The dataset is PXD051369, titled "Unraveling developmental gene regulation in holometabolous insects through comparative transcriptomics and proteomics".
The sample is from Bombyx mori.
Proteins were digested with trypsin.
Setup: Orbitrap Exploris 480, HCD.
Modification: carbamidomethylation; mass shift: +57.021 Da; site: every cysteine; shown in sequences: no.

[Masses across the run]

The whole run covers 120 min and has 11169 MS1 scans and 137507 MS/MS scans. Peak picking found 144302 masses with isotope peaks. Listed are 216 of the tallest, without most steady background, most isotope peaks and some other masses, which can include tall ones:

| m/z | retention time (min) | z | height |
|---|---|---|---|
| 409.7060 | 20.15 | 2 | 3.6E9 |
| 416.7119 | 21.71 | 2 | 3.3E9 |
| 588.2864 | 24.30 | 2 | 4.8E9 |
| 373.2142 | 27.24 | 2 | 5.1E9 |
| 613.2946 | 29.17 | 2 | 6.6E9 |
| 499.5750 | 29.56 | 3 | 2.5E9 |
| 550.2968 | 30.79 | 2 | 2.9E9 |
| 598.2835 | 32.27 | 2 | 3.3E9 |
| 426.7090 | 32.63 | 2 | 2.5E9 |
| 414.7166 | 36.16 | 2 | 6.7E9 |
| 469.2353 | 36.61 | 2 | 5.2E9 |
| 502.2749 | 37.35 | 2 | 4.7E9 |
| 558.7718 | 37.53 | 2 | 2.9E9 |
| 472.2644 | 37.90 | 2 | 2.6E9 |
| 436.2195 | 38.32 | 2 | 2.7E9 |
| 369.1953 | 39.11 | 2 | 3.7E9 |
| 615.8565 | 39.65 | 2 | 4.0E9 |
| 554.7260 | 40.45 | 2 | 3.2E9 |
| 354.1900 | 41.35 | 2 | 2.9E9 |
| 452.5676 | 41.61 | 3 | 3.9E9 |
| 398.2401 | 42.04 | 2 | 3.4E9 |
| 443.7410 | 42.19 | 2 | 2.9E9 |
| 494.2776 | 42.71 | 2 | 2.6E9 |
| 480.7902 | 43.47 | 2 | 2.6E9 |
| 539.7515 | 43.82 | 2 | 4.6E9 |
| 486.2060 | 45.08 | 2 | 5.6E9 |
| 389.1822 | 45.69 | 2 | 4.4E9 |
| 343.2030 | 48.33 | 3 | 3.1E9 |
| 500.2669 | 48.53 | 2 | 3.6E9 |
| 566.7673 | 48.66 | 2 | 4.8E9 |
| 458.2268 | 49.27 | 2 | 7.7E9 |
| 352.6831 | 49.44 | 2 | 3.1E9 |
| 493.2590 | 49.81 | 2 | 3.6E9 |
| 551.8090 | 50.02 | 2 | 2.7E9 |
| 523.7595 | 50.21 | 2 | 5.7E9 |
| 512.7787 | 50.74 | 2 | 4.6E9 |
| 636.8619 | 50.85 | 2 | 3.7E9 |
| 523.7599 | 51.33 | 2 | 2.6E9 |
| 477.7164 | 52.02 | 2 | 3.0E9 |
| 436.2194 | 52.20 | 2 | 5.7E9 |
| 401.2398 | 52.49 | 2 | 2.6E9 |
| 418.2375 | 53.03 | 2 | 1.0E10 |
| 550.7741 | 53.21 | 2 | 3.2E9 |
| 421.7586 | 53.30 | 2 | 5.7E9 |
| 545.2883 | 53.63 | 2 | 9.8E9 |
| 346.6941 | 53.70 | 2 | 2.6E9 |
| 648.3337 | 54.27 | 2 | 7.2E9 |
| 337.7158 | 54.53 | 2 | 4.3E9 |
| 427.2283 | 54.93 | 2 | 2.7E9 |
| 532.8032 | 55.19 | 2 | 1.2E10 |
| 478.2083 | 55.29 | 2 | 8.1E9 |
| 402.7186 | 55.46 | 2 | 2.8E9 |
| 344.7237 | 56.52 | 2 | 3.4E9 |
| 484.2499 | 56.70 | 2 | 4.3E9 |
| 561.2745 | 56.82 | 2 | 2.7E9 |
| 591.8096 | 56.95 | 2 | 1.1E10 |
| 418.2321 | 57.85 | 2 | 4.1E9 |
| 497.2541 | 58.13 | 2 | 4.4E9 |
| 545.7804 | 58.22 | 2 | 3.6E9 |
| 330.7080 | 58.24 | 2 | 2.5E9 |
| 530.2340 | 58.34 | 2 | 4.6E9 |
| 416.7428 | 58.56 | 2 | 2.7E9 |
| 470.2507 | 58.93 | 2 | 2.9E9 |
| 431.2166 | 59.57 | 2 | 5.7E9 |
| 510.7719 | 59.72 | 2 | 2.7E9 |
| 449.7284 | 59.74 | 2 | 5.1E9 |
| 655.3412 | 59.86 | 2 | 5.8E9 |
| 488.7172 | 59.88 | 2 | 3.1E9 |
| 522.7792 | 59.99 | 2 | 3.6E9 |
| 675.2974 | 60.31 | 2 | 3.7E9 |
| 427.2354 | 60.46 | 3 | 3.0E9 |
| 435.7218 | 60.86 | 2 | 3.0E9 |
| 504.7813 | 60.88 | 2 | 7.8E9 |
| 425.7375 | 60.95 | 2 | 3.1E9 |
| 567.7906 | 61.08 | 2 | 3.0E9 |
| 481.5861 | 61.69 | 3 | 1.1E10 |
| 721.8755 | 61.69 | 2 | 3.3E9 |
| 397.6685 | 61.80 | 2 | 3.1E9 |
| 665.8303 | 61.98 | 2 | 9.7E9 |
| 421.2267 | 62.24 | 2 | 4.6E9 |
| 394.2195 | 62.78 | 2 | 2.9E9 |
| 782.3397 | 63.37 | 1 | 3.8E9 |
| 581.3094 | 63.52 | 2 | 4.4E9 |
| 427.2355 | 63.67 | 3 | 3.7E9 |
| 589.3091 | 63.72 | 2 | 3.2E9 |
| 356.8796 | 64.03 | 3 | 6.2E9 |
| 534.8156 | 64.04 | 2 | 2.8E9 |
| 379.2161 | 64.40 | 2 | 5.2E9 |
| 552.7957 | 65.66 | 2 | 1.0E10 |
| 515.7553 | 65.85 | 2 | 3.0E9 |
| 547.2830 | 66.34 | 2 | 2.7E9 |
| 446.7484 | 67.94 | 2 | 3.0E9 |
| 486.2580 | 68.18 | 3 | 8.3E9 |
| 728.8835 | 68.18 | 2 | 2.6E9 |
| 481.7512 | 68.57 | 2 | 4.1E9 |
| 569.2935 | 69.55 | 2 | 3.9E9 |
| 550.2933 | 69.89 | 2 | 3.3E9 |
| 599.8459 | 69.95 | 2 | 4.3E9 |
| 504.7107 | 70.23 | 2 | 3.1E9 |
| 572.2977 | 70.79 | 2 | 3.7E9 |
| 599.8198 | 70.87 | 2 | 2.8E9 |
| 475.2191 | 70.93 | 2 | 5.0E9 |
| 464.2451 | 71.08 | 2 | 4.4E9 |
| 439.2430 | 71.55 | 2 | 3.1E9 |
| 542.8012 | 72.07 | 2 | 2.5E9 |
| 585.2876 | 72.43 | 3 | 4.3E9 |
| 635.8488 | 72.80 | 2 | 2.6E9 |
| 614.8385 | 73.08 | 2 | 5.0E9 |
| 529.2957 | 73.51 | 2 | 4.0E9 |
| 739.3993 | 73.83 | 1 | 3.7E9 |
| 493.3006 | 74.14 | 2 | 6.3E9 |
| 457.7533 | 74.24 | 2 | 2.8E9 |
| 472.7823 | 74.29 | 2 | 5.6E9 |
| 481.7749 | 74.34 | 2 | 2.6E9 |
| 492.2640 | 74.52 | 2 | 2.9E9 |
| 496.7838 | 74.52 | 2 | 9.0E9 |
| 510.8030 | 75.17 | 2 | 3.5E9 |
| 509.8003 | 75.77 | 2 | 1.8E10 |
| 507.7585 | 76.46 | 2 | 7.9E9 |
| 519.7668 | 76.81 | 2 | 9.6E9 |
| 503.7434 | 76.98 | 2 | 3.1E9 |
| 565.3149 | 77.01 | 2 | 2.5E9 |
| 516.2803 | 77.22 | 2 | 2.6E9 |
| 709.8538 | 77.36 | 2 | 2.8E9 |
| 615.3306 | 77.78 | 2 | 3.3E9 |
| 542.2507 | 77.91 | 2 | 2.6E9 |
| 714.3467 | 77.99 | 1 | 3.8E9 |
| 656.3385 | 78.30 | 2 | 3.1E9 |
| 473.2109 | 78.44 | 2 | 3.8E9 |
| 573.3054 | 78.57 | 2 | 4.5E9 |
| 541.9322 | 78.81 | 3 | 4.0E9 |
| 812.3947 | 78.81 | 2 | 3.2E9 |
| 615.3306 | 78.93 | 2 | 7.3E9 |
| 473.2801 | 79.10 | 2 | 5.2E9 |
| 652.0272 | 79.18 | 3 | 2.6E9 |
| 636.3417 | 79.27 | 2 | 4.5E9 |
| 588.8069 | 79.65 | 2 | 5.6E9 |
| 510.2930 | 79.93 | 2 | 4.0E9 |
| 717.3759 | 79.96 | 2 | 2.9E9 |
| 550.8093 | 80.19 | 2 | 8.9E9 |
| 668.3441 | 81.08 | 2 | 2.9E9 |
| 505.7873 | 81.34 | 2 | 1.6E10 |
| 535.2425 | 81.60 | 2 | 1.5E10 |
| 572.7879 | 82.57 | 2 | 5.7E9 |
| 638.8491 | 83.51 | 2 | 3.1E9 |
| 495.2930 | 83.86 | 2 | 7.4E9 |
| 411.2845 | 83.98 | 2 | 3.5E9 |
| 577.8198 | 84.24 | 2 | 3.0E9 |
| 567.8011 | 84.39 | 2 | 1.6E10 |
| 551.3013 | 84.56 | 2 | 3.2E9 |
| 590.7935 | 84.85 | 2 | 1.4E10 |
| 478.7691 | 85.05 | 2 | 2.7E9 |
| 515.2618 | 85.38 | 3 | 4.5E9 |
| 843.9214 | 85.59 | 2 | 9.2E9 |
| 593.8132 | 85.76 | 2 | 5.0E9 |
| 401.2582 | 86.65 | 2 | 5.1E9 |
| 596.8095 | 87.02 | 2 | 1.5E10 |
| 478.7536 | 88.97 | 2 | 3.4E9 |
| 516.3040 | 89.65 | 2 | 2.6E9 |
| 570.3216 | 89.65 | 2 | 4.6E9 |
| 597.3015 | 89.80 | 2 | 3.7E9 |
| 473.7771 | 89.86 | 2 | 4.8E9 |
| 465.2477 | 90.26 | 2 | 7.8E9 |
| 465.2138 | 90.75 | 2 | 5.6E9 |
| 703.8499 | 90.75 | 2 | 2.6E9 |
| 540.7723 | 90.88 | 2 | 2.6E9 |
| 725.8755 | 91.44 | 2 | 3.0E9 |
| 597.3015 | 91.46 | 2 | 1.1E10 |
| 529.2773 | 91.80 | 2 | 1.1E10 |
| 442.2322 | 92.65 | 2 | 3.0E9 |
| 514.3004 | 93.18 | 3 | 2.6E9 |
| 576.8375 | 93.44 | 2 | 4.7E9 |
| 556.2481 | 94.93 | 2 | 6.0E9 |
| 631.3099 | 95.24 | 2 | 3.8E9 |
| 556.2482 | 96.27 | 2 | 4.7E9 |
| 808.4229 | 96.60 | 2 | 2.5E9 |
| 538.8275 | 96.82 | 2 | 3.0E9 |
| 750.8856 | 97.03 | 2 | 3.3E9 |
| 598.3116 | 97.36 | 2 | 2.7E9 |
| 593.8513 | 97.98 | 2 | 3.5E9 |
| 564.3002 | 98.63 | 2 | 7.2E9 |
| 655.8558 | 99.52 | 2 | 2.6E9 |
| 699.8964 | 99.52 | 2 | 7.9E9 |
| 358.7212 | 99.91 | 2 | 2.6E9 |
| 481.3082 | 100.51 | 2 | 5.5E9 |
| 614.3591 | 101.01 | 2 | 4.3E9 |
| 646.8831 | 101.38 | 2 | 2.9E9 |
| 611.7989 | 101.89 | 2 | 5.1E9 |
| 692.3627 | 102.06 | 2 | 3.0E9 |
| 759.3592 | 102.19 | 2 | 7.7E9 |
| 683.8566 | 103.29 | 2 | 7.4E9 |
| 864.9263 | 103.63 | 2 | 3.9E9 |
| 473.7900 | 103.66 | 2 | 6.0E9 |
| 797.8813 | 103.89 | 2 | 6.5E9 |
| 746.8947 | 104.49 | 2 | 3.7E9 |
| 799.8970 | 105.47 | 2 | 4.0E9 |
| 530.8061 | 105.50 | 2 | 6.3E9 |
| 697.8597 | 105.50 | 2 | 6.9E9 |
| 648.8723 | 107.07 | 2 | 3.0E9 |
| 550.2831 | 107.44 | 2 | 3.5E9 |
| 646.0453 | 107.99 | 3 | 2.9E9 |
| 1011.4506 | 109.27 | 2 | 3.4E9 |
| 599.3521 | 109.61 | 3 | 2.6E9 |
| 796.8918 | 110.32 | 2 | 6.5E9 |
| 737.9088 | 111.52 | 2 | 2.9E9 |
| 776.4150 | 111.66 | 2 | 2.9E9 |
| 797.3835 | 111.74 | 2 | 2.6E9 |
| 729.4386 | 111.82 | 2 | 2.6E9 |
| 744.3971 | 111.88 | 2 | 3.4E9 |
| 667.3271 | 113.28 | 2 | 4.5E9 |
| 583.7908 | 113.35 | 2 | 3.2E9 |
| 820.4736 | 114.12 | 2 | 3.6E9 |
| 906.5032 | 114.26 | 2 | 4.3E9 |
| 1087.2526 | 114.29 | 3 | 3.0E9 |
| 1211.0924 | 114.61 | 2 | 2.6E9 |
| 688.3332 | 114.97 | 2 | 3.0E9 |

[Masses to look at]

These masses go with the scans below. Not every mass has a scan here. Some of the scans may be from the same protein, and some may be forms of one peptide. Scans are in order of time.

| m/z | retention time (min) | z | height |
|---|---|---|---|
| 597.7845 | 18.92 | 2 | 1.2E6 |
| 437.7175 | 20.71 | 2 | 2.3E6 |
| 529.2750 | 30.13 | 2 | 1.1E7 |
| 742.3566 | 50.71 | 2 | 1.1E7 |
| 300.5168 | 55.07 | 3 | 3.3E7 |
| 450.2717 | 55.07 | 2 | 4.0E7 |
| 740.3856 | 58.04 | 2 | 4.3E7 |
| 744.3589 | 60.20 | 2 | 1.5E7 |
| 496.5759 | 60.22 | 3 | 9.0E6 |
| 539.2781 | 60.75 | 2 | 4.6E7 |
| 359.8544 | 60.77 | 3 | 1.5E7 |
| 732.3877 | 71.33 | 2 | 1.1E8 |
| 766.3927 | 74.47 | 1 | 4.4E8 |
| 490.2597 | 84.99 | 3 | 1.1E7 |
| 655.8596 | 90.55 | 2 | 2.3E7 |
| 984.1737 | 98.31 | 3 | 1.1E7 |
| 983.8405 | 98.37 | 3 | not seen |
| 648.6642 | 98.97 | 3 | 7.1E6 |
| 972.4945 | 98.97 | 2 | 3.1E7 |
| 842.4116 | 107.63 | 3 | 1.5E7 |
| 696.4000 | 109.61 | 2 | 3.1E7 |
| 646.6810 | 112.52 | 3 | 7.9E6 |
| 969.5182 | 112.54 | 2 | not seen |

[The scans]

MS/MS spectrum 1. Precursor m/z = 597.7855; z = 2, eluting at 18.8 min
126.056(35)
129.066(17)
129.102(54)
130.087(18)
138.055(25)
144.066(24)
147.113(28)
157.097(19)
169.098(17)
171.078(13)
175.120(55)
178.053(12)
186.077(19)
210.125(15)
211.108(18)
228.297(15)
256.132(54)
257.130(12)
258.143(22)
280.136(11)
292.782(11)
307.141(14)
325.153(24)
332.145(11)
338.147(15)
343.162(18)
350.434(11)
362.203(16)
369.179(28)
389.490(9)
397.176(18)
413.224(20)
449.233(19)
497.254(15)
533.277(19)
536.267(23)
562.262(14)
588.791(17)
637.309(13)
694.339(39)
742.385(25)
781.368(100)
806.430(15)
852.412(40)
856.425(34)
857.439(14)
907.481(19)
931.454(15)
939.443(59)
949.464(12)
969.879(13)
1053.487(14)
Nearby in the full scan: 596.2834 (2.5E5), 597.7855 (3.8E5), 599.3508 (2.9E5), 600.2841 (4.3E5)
Explained peaks: nothing assigned
Suggested sequence: not identified

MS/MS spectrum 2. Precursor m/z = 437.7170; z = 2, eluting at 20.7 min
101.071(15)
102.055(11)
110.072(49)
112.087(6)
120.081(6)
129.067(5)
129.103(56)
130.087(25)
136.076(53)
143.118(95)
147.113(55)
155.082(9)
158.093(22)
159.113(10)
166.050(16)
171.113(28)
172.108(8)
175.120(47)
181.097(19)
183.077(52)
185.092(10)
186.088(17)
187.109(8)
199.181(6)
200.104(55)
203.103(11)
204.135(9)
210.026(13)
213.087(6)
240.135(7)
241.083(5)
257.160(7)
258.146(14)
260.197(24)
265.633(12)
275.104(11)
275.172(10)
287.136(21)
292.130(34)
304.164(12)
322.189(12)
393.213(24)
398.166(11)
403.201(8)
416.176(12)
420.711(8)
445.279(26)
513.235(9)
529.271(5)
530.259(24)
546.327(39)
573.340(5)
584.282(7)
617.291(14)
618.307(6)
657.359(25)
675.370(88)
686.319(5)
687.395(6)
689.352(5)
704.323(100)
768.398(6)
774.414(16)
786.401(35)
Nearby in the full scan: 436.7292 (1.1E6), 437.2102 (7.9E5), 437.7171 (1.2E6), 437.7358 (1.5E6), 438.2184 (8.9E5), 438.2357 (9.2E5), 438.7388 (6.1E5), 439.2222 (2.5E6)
Explained peaks:
y1: 175.120
y2: 304.164
y4: 530.259
y4++: 265.633
y5: 617.291
y6: 704.323
b2: 171.113
b3: 258.146
y1-NH3: 158.093
y2-NH3: 287.136
y3-NH3: 416.176
y4-NH3: 513.235
y6-H2O: 686.319
b3-H2O: 240.135
a2: 143.118
imm. E: 102.055
imm. R-NH3: 112.087
Suggested sequence: AVSSPEER 99%
From: EF-hand domain-containing protein (A0A8R2ANR2)

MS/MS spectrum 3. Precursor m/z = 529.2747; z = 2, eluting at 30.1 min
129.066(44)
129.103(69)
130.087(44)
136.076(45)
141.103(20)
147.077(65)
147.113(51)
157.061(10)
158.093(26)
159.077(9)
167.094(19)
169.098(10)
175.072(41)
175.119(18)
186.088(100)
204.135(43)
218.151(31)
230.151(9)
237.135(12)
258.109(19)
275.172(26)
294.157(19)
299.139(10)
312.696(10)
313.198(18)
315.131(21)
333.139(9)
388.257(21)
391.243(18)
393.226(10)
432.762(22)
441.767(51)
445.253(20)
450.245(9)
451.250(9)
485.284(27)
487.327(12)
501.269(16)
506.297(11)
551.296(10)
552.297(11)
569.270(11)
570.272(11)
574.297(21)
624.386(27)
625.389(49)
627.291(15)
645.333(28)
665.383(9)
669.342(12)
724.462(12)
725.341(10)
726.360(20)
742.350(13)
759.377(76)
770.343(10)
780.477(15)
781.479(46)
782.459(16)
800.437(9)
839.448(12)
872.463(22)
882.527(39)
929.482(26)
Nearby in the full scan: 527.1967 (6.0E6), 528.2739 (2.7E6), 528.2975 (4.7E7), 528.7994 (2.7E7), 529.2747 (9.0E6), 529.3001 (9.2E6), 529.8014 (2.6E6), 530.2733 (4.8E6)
Explained peaks: nothing assigned
Suggested sequence: no peptide assigned

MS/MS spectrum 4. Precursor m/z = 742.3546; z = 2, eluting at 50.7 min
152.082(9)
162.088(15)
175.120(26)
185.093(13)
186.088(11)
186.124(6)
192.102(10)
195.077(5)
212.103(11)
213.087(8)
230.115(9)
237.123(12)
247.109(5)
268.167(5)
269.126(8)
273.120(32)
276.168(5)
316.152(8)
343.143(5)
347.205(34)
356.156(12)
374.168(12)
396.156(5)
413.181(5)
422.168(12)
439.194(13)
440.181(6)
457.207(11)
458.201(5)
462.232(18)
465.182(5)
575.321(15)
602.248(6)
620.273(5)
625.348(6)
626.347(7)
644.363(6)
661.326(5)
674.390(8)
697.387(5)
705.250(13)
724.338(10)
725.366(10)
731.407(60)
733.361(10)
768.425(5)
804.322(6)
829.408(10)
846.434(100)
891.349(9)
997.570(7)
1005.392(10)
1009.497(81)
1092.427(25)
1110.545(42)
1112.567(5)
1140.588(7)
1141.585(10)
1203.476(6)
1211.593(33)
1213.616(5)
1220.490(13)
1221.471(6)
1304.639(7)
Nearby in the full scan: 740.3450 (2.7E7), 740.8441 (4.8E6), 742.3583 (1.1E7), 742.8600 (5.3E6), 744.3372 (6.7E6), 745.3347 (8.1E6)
Explained peaks:
y1: 175.120
y2: 276.168
y3: 347.205
y4: 462.232
y5: 575.321
y6: 674.390
y7: 731.407
y8: 846.434
y9: 1009.497
y10: 1110.545
y11: 1211.593
b3: 273.120
b4: 374.168
y8-NH3: 829.408
y12-H2O++: 661.326
b4-H2O: 356.156
b5-H2O: 457.207
b6-H2O: 620.273
GQ internal: 186.088
QT-H2O internal: 212.103
QT internal: 230.115
Suggested sequence: SGQTTYN[Deamidated]GVIDATR 99%
From: EF-hand domain-containing protein (A0A8R2ANR2)

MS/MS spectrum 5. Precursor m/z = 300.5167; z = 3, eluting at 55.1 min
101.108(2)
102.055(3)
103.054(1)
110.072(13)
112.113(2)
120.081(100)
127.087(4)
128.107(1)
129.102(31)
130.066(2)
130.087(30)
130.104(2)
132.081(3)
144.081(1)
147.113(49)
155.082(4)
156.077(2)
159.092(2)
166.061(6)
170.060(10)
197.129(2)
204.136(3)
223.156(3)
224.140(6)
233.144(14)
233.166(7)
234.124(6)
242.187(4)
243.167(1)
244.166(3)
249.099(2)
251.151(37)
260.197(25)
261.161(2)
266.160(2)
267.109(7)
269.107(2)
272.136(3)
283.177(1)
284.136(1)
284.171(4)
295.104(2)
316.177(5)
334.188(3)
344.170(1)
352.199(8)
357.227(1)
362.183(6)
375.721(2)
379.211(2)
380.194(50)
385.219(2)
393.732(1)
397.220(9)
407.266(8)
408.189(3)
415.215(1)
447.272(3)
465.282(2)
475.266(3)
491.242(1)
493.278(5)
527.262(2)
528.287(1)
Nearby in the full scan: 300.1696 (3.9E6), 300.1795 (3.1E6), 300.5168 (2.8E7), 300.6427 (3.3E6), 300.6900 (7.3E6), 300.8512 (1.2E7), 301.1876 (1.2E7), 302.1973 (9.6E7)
Explained peaks:
y1: 147.113
y2: 260.197
y3: 407.266
y3++: 204.136
y6++: 393.732
b2: 251.151
b3: 380.194
b4: 493.278
y1-H2O: 129.102
y1-NH3: 130.087
y2-H2O: 242.187
y2-NH3: 243.167
y6-NH3++: 385.219
b3-H2O: 362.183
b4-H2O: 475.266
a2: 223.156
a3: 352.199
a4: 465.282
IF-CO internal: 233.166
HE-H2O internal: 249.099
IF internal: 261.161
HE internal: 267.109
HEIF internal: 527.262
imm. K: 101.108
imm. E: 102.055
imm. H: 110.072
imm. F: 120.081
y1-H2O 13C: 130.104
Suggested sequence: LHEIFLK 99%
From: EF-hand domain-containing protein (A0A8R2ANR2)

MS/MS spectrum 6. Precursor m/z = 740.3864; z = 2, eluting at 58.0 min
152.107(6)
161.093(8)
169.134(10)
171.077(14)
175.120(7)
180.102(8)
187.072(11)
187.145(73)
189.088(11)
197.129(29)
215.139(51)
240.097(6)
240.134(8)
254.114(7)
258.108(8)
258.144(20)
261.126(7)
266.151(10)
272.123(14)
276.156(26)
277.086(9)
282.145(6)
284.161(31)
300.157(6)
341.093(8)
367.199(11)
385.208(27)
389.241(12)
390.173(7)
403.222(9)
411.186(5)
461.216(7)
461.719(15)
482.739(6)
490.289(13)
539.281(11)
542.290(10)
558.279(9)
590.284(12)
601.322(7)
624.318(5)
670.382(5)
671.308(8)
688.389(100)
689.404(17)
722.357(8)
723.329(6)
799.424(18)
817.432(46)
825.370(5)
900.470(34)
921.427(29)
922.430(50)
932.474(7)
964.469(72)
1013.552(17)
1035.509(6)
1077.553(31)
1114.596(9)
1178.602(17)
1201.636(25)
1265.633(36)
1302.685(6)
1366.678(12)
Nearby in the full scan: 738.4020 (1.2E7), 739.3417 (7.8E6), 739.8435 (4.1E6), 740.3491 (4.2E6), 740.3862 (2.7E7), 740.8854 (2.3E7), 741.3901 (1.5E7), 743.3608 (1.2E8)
Explained peaks:
y2: 276.156
y3: 389.241
y4: 490.289
y6: 688.389
y7: 817.432
y8: 964.469
y8++: 482.739
y9: 1077.553
y9++: 539.281
y10: 1178.602
y11: 1265.633
y12: 1366.678
b2: 215.139
b4: 403.222
y2-H2O: 258.144
y6-H2O: 670.382
y7-H2O: 799.424
y8-CH4SO: 900.470
y9-CH4SO: 1013.552
y10-CH4SO: 1114.596
y11-CH4SO: 1201.636
y11-H2O++: 624.318
y12-CH4SO: 1302.685
b2-H2O: 197.129
b3-H2O: 284.161
b4-H2O: 385.208
a2: 187.145
TS-CO internal: 161.093
TS-H2O internal: 171.077
TS internal: 189.088
LM[Oxidation] internal: 261.126
M[Oxidation]E internal: 277.086
PTT-H2O internal: 282.145
PTT internal: 300.157
LM[Oxidation]E internal: 390.173
Suggested sequence: ITSTLM[Oxidation]EPTTIEK 99%
From: Proteasome subunit alpha type (692836, A0A8R2DQD6)

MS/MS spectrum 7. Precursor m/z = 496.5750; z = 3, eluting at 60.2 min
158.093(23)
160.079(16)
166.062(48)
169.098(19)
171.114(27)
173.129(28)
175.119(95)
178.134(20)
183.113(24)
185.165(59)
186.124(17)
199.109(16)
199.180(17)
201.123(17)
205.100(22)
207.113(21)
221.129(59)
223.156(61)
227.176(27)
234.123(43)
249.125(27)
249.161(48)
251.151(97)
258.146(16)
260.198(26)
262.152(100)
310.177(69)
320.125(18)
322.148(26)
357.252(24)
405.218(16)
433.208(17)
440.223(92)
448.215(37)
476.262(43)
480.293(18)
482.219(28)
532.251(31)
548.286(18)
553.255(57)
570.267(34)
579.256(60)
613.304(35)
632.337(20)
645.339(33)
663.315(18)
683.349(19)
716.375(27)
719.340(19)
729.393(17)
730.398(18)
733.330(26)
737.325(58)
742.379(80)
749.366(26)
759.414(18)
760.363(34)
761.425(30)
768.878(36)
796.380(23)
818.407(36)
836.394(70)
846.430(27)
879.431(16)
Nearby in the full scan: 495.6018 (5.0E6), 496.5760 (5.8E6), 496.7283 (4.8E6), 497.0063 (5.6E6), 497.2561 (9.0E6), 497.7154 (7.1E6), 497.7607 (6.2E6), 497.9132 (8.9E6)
Explained peaks:
y1: 175.119
y2: 262.152
y4: 448.215
y5: 579.256
y7: 749.366
y8: 836.394
b2: 251.151
b4: 482.219
b5: 553.255
b8: 796.380
y1-NH3: 158.093
a2: 223.156
AVS internal: 258.146
Suggested sequence: HIACAVSGLMADSR 99%
From: Proteasome subunit alpha type (692836, A0A8R2DQD6)
Likely co-fragmented peptide: LHFDGLYK/2 at m/z 496.76, with y2 310.177, b5 570.267, b6 683.349, y6 742.379, y7 879.431

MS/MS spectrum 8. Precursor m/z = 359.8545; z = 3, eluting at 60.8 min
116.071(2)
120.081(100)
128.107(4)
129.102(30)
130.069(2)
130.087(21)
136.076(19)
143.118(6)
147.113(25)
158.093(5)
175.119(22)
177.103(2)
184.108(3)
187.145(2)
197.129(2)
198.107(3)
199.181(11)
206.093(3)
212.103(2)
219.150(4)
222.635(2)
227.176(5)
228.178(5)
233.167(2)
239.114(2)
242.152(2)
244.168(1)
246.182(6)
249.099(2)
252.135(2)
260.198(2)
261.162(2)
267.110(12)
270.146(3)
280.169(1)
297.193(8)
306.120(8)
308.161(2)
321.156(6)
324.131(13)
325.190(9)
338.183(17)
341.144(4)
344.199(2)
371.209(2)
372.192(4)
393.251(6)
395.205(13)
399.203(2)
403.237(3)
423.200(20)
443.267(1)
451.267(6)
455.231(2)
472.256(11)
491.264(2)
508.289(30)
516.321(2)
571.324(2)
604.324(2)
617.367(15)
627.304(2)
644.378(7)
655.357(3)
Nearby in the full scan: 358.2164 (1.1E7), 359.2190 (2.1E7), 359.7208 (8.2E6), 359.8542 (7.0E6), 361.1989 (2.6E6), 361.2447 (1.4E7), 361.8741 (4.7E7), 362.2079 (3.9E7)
Explained peaks:
y1: 175.119
y2: 338.183
y3: 451.267
y4: 508.289
y5: 655.357
b2: 267.110
b3: 324.131
b4: 423.200
b4++: 212.103
y1-NH3: 158.093
y2-NH3: 321.156
y4-NH3: 491.264
b2-H2O: 249.099
b3-H2O: 306.120
a2: 239.114
a4: 395.205
imm. F: 120.081
imm. Y: 136.076
Suggested sequence: HEGVFGLYR 99%
From: EF-hand domain-containing protein (A0A8R2ANR2)

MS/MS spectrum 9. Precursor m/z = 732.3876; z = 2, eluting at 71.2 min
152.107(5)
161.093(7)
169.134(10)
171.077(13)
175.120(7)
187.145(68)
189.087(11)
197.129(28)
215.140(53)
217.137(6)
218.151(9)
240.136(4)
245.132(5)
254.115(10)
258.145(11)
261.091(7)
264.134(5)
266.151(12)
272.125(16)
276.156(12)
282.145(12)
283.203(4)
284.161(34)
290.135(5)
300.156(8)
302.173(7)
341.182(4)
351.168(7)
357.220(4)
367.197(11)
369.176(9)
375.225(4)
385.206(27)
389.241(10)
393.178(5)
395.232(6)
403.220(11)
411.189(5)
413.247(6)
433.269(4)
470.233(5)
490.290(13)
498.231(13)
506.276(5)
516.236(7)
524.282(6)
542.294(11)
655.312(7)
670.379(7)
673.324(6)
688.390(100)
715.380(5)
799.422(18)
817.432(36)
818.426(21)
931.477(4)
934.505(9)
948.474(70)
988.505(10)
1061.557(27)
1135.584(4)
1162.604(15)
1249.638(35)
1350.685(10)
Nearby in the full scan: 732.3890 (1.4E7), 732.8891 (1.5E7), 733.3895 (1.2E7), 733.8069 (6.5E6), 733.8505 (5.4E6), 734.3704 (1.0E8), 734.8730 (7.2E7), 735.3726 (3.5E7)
Against scan 6, this peptide measures about 16.00 Da lighter. Recurring here: scan 6's b2, b4, y2, y3, y4, y6 and y7. Shifted by that mass: that scan's y8 to 948.474, y9 to 1061.557, y10 to 1162.604, y11 to 1249.638, y12 to 1350.685.
Explained peaks:
y2: 276.156
y3: 389.241
y4: 490.290
y6: 688.390
y7: 817.432
y8: 948.474
y9: 1061.557
y10: 1162.604
y11: 1249.638
y12: 1350.685
b2: 215.140
b3: 302.173
b4: 403.220
y2-H2O: 258.145
y6-H2O: 670.379
y7-H2O: 799.422
b2-H2O: 197.129
b3-H2O: 284.161
b4-H2O: 385.206
a2: 187.145
a4: 375.225
TS-CO internal: 161.093
TS-H2O internal: 171.077
TS internal: 189.087
LM-CO internal: 217.137
LM internal: 245.132
ME internal: 261.091
TST-H2O internal: 272.125
PTT-H2O internal: 282.145
TST internal: 290.135
PTT internal: 300.156
Suggested sequence: ITSTLMEPTTIEK 99%
From: Proteasome subunit alpha type (692836, A0A8R2DQD6)

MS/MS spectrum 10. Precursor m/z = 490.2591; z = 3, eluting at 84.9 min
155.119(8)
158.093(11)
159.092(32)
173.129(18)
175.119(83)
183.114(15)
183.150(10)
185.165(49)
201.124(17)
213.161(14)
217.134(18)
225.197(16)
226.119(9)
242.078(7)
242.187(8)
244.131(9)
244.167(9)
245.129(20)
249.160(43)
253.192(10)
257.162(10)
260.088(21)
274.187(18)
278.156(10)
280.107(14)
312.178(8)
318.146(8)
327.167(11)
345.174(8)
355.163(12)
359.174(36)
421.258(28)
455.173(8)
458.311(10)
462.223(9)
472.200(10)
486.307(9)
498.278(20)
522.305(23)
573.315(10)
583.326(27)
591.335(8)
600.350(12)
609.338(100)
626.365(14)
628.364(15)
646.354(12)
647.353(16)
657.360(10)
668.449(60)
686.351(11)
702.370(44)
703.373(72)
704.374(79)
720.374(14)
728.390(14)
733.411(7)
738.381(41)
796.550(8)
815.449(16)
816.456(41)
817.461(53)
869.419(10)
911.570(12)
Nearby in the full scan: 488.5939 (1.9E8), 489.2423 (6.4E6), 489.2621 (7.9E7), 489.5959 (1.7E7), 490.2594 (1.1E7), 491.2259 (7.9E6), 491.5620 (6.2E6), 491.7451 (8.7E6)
Explained peaks:
y1: 175.119
y2: 274.187
y3: 421.258
y4: 522.305
y5: 609.338
y6: 738.381
y7: 869.419
b2: 242.187
b4: 486.307
b5: 600.350
y1-NH3: 158.093
y2-NH3: 257.162
y6-H2O: 720.374
b5-NH3: 583.326
a4: 458.311
PFN internal: 359.174
Suggested sequence: KLPFNMESTFVR 99%
From: EF-hand domain-containing protein (A0A8R2ANR2)

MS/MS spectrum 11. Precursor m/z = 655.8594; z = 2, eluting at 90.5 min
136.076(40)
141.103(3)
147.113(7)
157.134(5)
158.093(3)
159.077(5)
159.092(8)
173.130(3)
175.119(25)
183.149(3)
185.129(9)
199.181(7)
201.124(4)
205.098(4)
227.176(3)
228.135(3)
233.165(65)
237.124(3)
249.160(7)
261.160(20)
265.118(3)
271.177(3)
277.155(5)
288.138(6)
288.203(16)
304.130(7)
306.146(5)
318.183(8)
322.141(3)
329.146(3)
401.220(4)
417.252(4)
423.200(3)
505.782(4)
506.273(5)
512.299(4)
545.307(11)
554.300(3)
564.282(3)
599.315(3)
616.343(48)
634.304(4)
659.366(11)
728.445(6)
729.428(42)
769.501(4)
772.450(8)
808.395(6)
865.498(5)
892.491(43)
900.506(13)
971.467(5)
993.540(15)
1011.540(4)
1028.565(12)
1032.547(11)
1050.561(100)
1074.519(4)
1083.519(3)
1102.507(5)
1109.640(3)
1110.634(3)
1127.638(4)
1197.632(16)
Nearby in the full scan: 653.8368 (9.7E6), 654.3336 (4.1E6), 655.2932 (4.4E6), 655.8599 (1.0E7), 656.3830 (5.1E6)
Explained peaks:
y1: 175.119
y2: 288.203
y4: 545.307
y5: 616.343
y6: 729.428
y7: 892.491
y8: 993.540
y9: 1050.561
y10: 1197.632
y10++: 599.315
b2: 261.160
b3: 318.183
y1-NH3: 158.093
y2-NH3: 271.177
y9-H2O: 1032.547
b4-H2O: 401.220
b5-H2O: 564.282
a2: 233.165
IA-CO internal: 157.134
GT internal: 159.077
IA internal: 185.129
FG internal: 205.098
TY-CO internal: 237.124
YI-CO internal: 249.160
TY internal: 265.118
YI internal: 277.155
FGT-H2O internal: 288.138
GTY-H2O internal: 304.130
FGT internal: 306.146
GTY internal: 322.141
AQE internal: 329.146
imm. Y: 136.076
Suggested sequence: LFGTYIAQEIR 99%
From: Uncharacterized protein (A0A8R2M6R1)

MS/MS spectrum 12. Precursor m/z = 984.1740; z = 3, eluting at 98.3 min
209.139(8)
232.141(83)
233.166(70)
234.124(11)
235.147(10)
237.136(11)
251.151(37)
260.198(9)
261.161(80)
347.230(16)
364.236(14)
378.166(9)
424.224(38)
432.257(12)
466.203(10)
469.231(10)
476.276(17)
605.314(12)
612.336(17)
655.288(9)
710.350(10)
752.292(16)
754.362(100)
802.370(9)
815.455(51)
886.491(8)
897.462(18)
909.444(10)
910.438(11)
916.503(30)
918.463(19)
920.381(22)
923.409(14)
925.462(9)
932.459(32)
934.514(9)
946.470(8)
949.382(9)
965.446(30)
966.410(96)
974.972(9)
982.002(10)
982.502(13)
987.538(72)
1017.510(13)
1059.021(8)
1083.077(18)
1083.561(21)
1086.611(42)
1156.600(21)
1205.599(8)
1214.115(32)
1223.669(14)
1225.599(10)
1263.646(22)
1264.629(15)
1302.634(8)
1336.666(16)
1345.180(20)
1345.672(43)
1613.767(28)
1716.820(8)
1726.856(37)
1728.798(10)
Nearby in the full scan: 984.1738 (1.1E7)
Explained peaks:
y2: 260.198
y3: 347.230
y4: 476.276
y5: 605.314
y7: 815.455
y8: 916.503
y9: 987.538
y10: 1086.611
y11: 1223.669
y11++: 612.336
y21++: 1083.077
y22++: 1156.600
y23++: 1214.115
y24++: 1263.646
y25++: 1345.180
b2: 261.161
b3: 424.224
b15: 1613.767
b16: 1726.856
b17++: 932.459
b18++: 982.002
b19++: 1017.510
b25++: 1345.672
y23-NH3++: 1205.599
b20-H2O++: 1059.021
b25-H2O++: 1336.666
a2: 233.166
HV-CO internal: 209.139
HV internal: 237.136
LH internal: 251.151
YVD internal: 378.166
PIEE internal: 469.231
b18++ 13C: 982.502
Suggested sequence: LFYVDFGGSRPTGSELHVATPIEESIK with an M+1 precursor 99%
From: EF-hand domain-containing protein (A0A8R2ANR2)

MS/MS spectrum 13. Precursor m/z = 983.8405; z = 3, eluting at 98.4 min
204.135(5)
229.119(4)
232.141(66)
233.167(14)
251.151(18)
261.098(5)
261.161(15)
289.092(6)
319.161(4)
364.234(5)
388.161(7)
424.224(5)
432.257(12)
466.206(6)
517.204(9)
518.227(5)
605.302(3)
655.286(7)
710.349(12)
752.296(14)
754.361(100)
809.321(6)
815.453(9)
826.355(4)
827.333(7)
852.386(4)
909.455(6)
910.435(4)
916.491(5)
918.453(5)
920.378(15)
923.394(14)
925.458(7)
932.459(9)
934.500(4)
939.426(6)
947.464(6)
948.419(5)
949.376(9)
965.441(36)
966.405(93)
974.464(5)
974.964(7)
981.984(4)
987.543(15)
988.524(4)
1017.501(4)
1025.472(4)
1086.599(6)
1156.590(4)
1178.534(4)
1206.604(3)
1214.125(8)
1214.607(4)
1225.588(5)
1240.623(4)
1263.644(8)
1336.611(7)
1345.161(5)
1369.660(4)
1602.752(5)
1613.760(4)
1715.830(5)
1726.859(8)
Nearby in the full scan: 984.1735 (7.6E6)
Explained peaks:
y5: 605.302
y7: 815.453
y8: 916.491
y9: 987.543
y10: 1086.599
y22++: 1156.590
y23++: 1214.125
y24++: 1263.644
y25++: 1345.161
b2: 261.161
b3: 424.224
b15: 1613.760
b16: 1726.859
b17++: 932.459
b18++: 981.984
b19++: 1017.501
a2: 233.167
Suggested sequence: LFYVDFGGSRPTGSELHVATPIEESIK 90%
From: EF-hand domain-containing protein (A0A8R2ANR2)

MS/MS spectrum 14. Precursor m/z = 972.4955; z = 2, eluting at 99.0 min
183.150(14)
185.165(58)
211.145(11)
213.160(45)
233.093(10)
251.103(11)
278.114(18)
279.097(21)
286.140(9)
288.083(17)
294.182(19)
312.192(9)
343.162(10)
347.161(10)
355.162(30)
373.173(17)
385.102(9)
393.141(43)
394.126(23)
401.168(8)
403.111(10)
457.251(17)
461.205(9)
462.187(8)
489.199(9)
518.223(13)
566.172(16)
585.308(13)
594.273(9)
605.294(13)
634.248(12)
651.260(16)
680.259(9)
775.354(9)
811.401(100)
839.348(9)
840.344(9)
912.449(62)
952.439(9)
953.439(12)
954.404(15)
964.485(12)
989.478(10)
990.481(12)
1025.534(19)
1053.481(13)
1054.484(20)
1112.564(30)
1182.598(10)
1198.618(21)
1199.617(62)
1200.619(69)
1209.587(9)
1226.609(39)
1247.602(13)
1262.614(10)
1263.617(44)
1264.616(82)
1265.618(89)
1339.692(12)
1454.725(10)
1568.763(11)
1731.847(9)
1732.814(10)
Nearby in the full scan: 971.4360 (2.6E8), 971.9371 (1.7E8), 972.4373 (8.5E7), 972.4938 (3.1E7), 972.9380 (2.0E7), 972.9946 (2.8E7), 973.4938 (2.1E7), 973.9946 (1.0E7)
Explained peaks:
y2: 294.182
y4: 585.308
y6: 811.401
y7: 912.449
y8: 1025.534
y9: 1112.564
y10: 1226.609
y11: 1339.692
y12: 1454.725
y13: 1568.763
b2: 213.160
b5: 605.294
y10-NH3: 1209.587
a2: 185.165
ITP internal: 312.192
NDL internal: 343.162
PEQ internal: 355.162
YND internal: 393.141
PEQY internal: 518.223
Suggested sequence: IVYNDLNSITPEQYFK 99%
From: EF-hand domain-containing protein (A0A8R2ANR2)

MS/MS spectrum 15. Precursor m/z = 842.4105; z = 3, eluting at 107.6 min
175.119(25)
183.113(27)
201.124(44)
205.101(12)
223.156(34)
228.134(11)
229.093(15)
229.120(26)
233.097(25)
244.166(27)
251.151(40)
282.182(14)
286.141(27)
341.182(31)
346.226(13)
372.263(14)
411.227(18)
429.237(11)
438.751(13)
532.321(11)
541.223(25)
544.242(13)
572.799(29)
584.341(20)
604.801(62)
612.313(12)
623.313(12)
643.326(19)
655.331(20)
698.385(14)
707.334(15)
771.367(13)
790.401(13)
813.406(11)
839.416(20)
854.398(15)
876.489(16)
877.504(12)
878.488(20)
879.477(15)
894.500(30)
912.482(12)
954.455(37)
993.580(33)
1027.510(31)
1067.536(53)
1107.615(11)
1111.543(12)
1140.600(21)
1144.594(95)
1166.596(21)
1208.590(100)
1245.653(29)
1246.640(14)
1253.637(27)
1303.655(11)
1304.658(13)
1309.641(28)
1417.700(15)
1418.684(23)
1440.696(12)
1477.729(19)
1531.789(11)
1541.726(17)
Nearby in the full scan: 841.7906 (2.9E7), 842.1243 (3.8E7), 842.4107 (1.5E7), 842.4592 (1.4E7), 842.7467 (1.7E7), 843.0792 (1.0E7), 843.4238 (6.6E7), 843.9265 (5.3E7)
Explained peaks:
y1: 175.119
y5: 707.334
y6: 854.398
y9: 1111.543
y10: 1208.590
y10++: 604.801
y11: 1309.641
y11++: 655.331
y12: 1440.696
y13: 1541.726
y13++: 771.367
b2: 201.124
y6-CH4SO: 790.401
y10-CH4SO: 1144.594
y10-CH4SO++: 572.799
y13-CH4SO: 1477.729
b2-H2O: 183.113
b5-NH3: 541.223
b10-H2O: 1067.536
EVVT internal: 429.237
Suggested sequence: LSENNVEVVTMTPGSLFHM[Oxidation]FTR 90%
From: Proteasome subunit alpha type (692836, A0A8R2DQD6)
Likely co-fragmented peptide: HLISVSLSGVINYLDVDNPDKPK/3 at m/z 841.79, with y2 244.166, b2 251.151, y3 372.263, y5 584.341, y6 698.385, y8 912.482, b10 993.580, y9 1027.510, y10 1140.600, y11 1303.655, y12 1417.700

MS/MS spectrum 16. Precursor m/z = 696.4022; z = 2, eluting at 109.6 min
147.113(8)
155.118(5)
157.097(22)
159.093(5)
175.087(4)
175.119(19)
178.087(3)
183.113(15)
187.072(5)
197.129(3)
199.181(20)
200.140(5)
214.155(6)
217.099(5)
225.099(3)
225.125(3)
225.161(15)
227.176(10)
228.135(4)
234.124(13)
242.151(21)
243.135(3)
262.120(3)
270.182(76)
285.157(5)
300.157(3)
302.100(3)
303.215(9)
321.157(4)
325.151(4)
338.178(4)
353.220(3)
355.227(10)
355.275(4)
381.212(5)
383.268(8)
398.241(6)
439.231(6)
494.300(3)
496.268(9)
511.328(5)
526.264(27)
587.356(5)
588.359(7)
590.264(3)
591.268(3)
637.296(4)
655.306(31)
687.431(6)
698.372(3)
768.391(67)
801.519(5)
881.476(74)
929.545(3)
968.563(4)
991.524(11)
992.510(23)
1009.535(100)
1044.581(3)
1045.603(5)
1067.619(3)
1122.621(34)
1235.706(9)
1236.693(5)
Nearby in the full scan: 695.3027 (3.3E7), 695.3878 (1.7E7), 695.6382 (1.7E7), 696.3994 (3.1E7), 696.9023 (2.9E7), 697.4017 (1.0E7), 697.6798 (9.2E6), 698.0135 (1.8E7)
Explained peaks:
y1: 175.119
y3: 439.231
y4: 526.264
y5: 655.306
y6: 768.391
y7: 881.476
y8: 1009.535
y9: 1122.621
y10: 1235.706
b2: 157.097
b3: 270.182
b4: 383.268
b5: 511.328
y2-NH3: 321.157
y5-H2O: 637.296
y8-H2O: 991.524
y8-NH3: 992.510
y8-H2O++: 496.268
b5-NH3: 494.300
LI-CO internal: 199.181
IQ-CO internal: 214.155
LE-H2O internal: 225.125
LI internal: 227.176
IQ internal: 242.151
LE internal: 243.135
Suggested sequence: GVLIQILESTYR 99%
From: EF-hand domain-containing protein (A0A8R2ANR2)

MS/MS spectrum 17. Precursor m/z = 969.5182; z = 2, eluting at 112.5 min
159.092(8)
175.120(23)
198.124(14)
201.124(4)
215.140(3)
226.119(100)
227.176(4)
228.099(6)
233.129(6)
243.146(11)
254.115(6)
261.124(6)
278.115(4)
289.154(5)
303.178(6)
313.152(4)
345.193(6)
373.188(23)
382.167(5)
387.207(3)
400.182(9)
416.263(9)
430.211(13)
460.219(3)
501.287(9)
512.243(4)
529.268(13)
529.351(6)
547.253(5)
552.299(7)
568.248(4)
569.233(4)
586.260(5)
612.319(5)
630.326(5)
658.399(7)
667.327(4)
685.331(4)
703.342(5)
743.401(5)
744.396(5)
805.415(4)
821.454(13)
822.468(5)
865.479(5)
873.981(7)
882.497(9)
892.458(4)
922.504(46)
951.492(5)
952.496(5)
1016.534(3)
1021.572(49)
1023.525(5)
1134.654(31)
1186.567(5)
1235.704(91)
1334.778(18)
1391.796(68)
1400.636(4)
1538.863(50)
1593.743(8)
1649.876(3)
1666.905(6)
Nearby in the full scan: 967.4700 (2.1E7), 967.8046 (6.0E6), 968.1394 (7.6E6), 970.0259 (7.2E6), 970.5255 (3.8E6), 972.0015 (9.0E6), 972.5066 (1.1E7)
Explained peaks:
y1: 175.120
y2: 303.178
y3: 416.263
y4: 529.351
y5: 658.399
y6: 821.454
y7: 922.504
y8: 1021.572
y9: 1134.654
y10: 1235.704
y11: 1334.778
y12: 1391.796
y13: 1538.863
y14: 1666.905
y15++: 882.497
b4: 400.182
b5: 547.253
b7: 703.342
b10: 1016.534
y15-NH3++: 873.981
b3-H2O: 254.115
b6-H2O: 586.260
b7-H2O: 685.331
PQ-CO internal: 198.124
VT internal: 201.124
TL internal: 215.140
PQ internal: 226.119
IL internal: 227.176
SPQ internal: 313.152
PQF internal: 373.188
PQFG internal: 430.211
SPQF internal: 460.219
PQFGVT internal: 630.326
Suggested sequence: SSPQFGVTLVTYEILQR 99%
From: EF-hand domain-containing protein (A0A8R2ANR2)

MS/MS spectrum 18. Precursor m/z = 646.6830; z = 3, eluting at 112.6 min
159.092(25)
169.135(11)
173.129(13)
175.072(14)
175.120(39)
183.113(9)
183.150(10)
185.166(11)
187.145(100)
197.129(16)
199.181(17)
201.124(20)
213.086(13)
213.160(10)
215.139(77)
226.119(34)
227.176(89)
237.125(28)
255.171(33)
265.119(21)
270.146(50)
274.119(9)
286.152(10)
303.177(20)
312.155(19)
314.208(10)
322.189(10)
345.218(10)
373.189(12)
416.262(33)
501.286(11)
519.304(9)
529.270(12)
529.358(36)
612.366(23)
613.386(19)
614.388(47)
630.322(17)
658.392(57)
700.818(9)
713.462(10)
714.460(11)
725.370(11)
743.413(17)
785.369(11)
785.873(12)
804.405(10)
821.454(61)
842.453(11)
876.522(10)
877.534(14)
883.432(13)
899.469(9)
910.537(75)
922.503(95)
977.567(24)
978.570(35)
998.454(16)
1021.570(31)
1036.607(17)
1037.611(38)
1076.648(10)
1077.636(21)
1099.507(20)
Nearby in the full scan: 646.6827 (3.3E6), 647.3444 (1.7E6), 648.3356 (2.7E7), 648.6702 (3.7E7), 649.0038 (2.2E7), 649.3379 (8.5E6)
The same neutral mass as scan 17, at another charge and at about the same time. Shared peaks include that scan's y1, y2, y3, y5, y6, y7 and y8.
Explained peaks:
y1: 175.120
y2: 303.177
y3: 416.262
y5: 658.392
y6: 821.454
y7: 922.503
y8: 1021.570
b2: 175.072
y2-NH3: 286.152
b9-H2O: 899.469
VTL internal: 314.208
PQF internal: 373.189
PQFGVT internal: 630.322
Suggested sequence: SSPQFGVTLVTYEILQR 99%
From: EF-hand domain-containing protein (A0A8R2ANR2)

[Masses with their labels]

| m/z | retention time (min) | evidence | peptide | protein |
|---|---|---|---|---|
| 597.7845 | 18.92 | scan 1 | unlabelled | - |
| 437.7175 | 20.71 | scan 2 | AVSSPEER | EF-hand domain-containing protein (A0A8R2ANR2) |
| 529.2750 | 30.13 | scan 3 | unlabelled | - |
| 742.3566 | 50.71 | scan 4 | SGQTTYN[Deamidated]GVIDATR | EF-hand domain-containing protein (A0A8R2ANR2) |
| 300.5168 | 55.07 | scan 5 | LHEIFLK | EF-hand domain-containing protein (A0A8R2ANR2) |
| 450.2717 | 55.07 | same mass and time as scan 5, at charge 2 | LHEIFLK | EF-hand domain-containing protein (A0A8R2ANR2) |
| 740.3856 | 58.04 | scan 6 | ITSTLM[Oxidation]EPTTIEK | Proteasome subunit alpha type (A0A8R2DQD6) |
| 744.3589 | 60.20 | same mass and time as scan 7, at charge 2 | HIACAVSGLMADSR | Proteasome subunit alpha type (A0A8R2DQD6) |
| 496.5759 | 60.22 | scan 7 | HIACAVSGLMADSR | Proteasome subunit alpha type (A0A8R2DQD6) |
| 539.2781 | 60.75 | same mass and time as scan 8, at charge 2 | HEGVFGLYR | EF-hand domain-containing protein (A0A8R2ANR2) |
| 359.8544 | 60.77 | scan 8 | HEGVFGLYR | EF-hand domain-containing protein (A0A8R2ANR2) |
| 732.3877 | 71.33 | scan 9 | ITSTLMEPTTIEK | Proteasome subunit alpha type (A0A8R2DQD6) |
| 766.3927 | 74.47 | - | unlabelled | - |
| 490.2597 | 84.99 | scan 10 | KLPFNMESTFVR | EF-hand domain-containing protein (A0A8R2ANR2) |
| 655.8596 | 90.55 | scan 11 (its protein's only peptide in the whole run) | LFGTYIAQEIR | Uncharacterized protein (A0A8R2M6R1) (rests on one peptide) |
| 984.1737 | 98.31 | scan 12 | LFYVDFGGSRPTGSELHVATPIEESIK with an M+1 precursor | EF-hand domain-containing protein (A0A8R2ANR2) |
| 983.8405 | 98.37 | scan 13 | LFYVDFGGSRPTGSELHVATPIEESIK | EF-hand domain-containing protein (A0A8R2ANR2) |
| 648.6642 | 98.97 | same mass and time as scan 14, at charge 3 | IVYNDLNSITPEQYFK | EF-hand domain-containing protein (A0A8R2ANR2) |
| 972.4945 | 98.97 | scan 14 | IVYNDLNSITPEQYFK | EF-hand domain-containing protein (A0A8R2ANR2) |
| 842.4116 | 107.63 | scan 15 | LSENNVEVVTMTPGSLFHM[Oxidation]FTR | Proteasome subunit alpha type (A0A8R2DQD6) |
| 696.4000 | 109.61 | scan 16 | GVLIQILESTYR | EF-hand domain-containing protein (A0A8R2ANR2) |
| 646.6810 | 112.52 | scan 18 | SSPQFGVTLVTYEILQR | EF-hand domain-containing protein (A0A8R2ANR2) |
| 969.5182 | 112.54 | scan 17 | SSPQFGVTLVTYEILQR | EF-hand domain-containing protein (A0A8R2ANR2) |

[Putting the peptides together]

- Scans 2, 4, 5, 8, 10, 12, 13, 14, 16, 17 and 18: 9 peptides of EF-hand domain-containing protein (A0A8R2ANR2). These scans cover residues 30-36, 137-148, 300-315, 326-345, 397-405, 567-580 and 602-645 of its 682 residues.
- Scans 6, 7, 9 and 15: 3 peptides of Proteasome subunit alpha type (692836, A0A8R2DQD6). These scans cover residues 54-66, 73-86 and 211-232 of its 271 residues.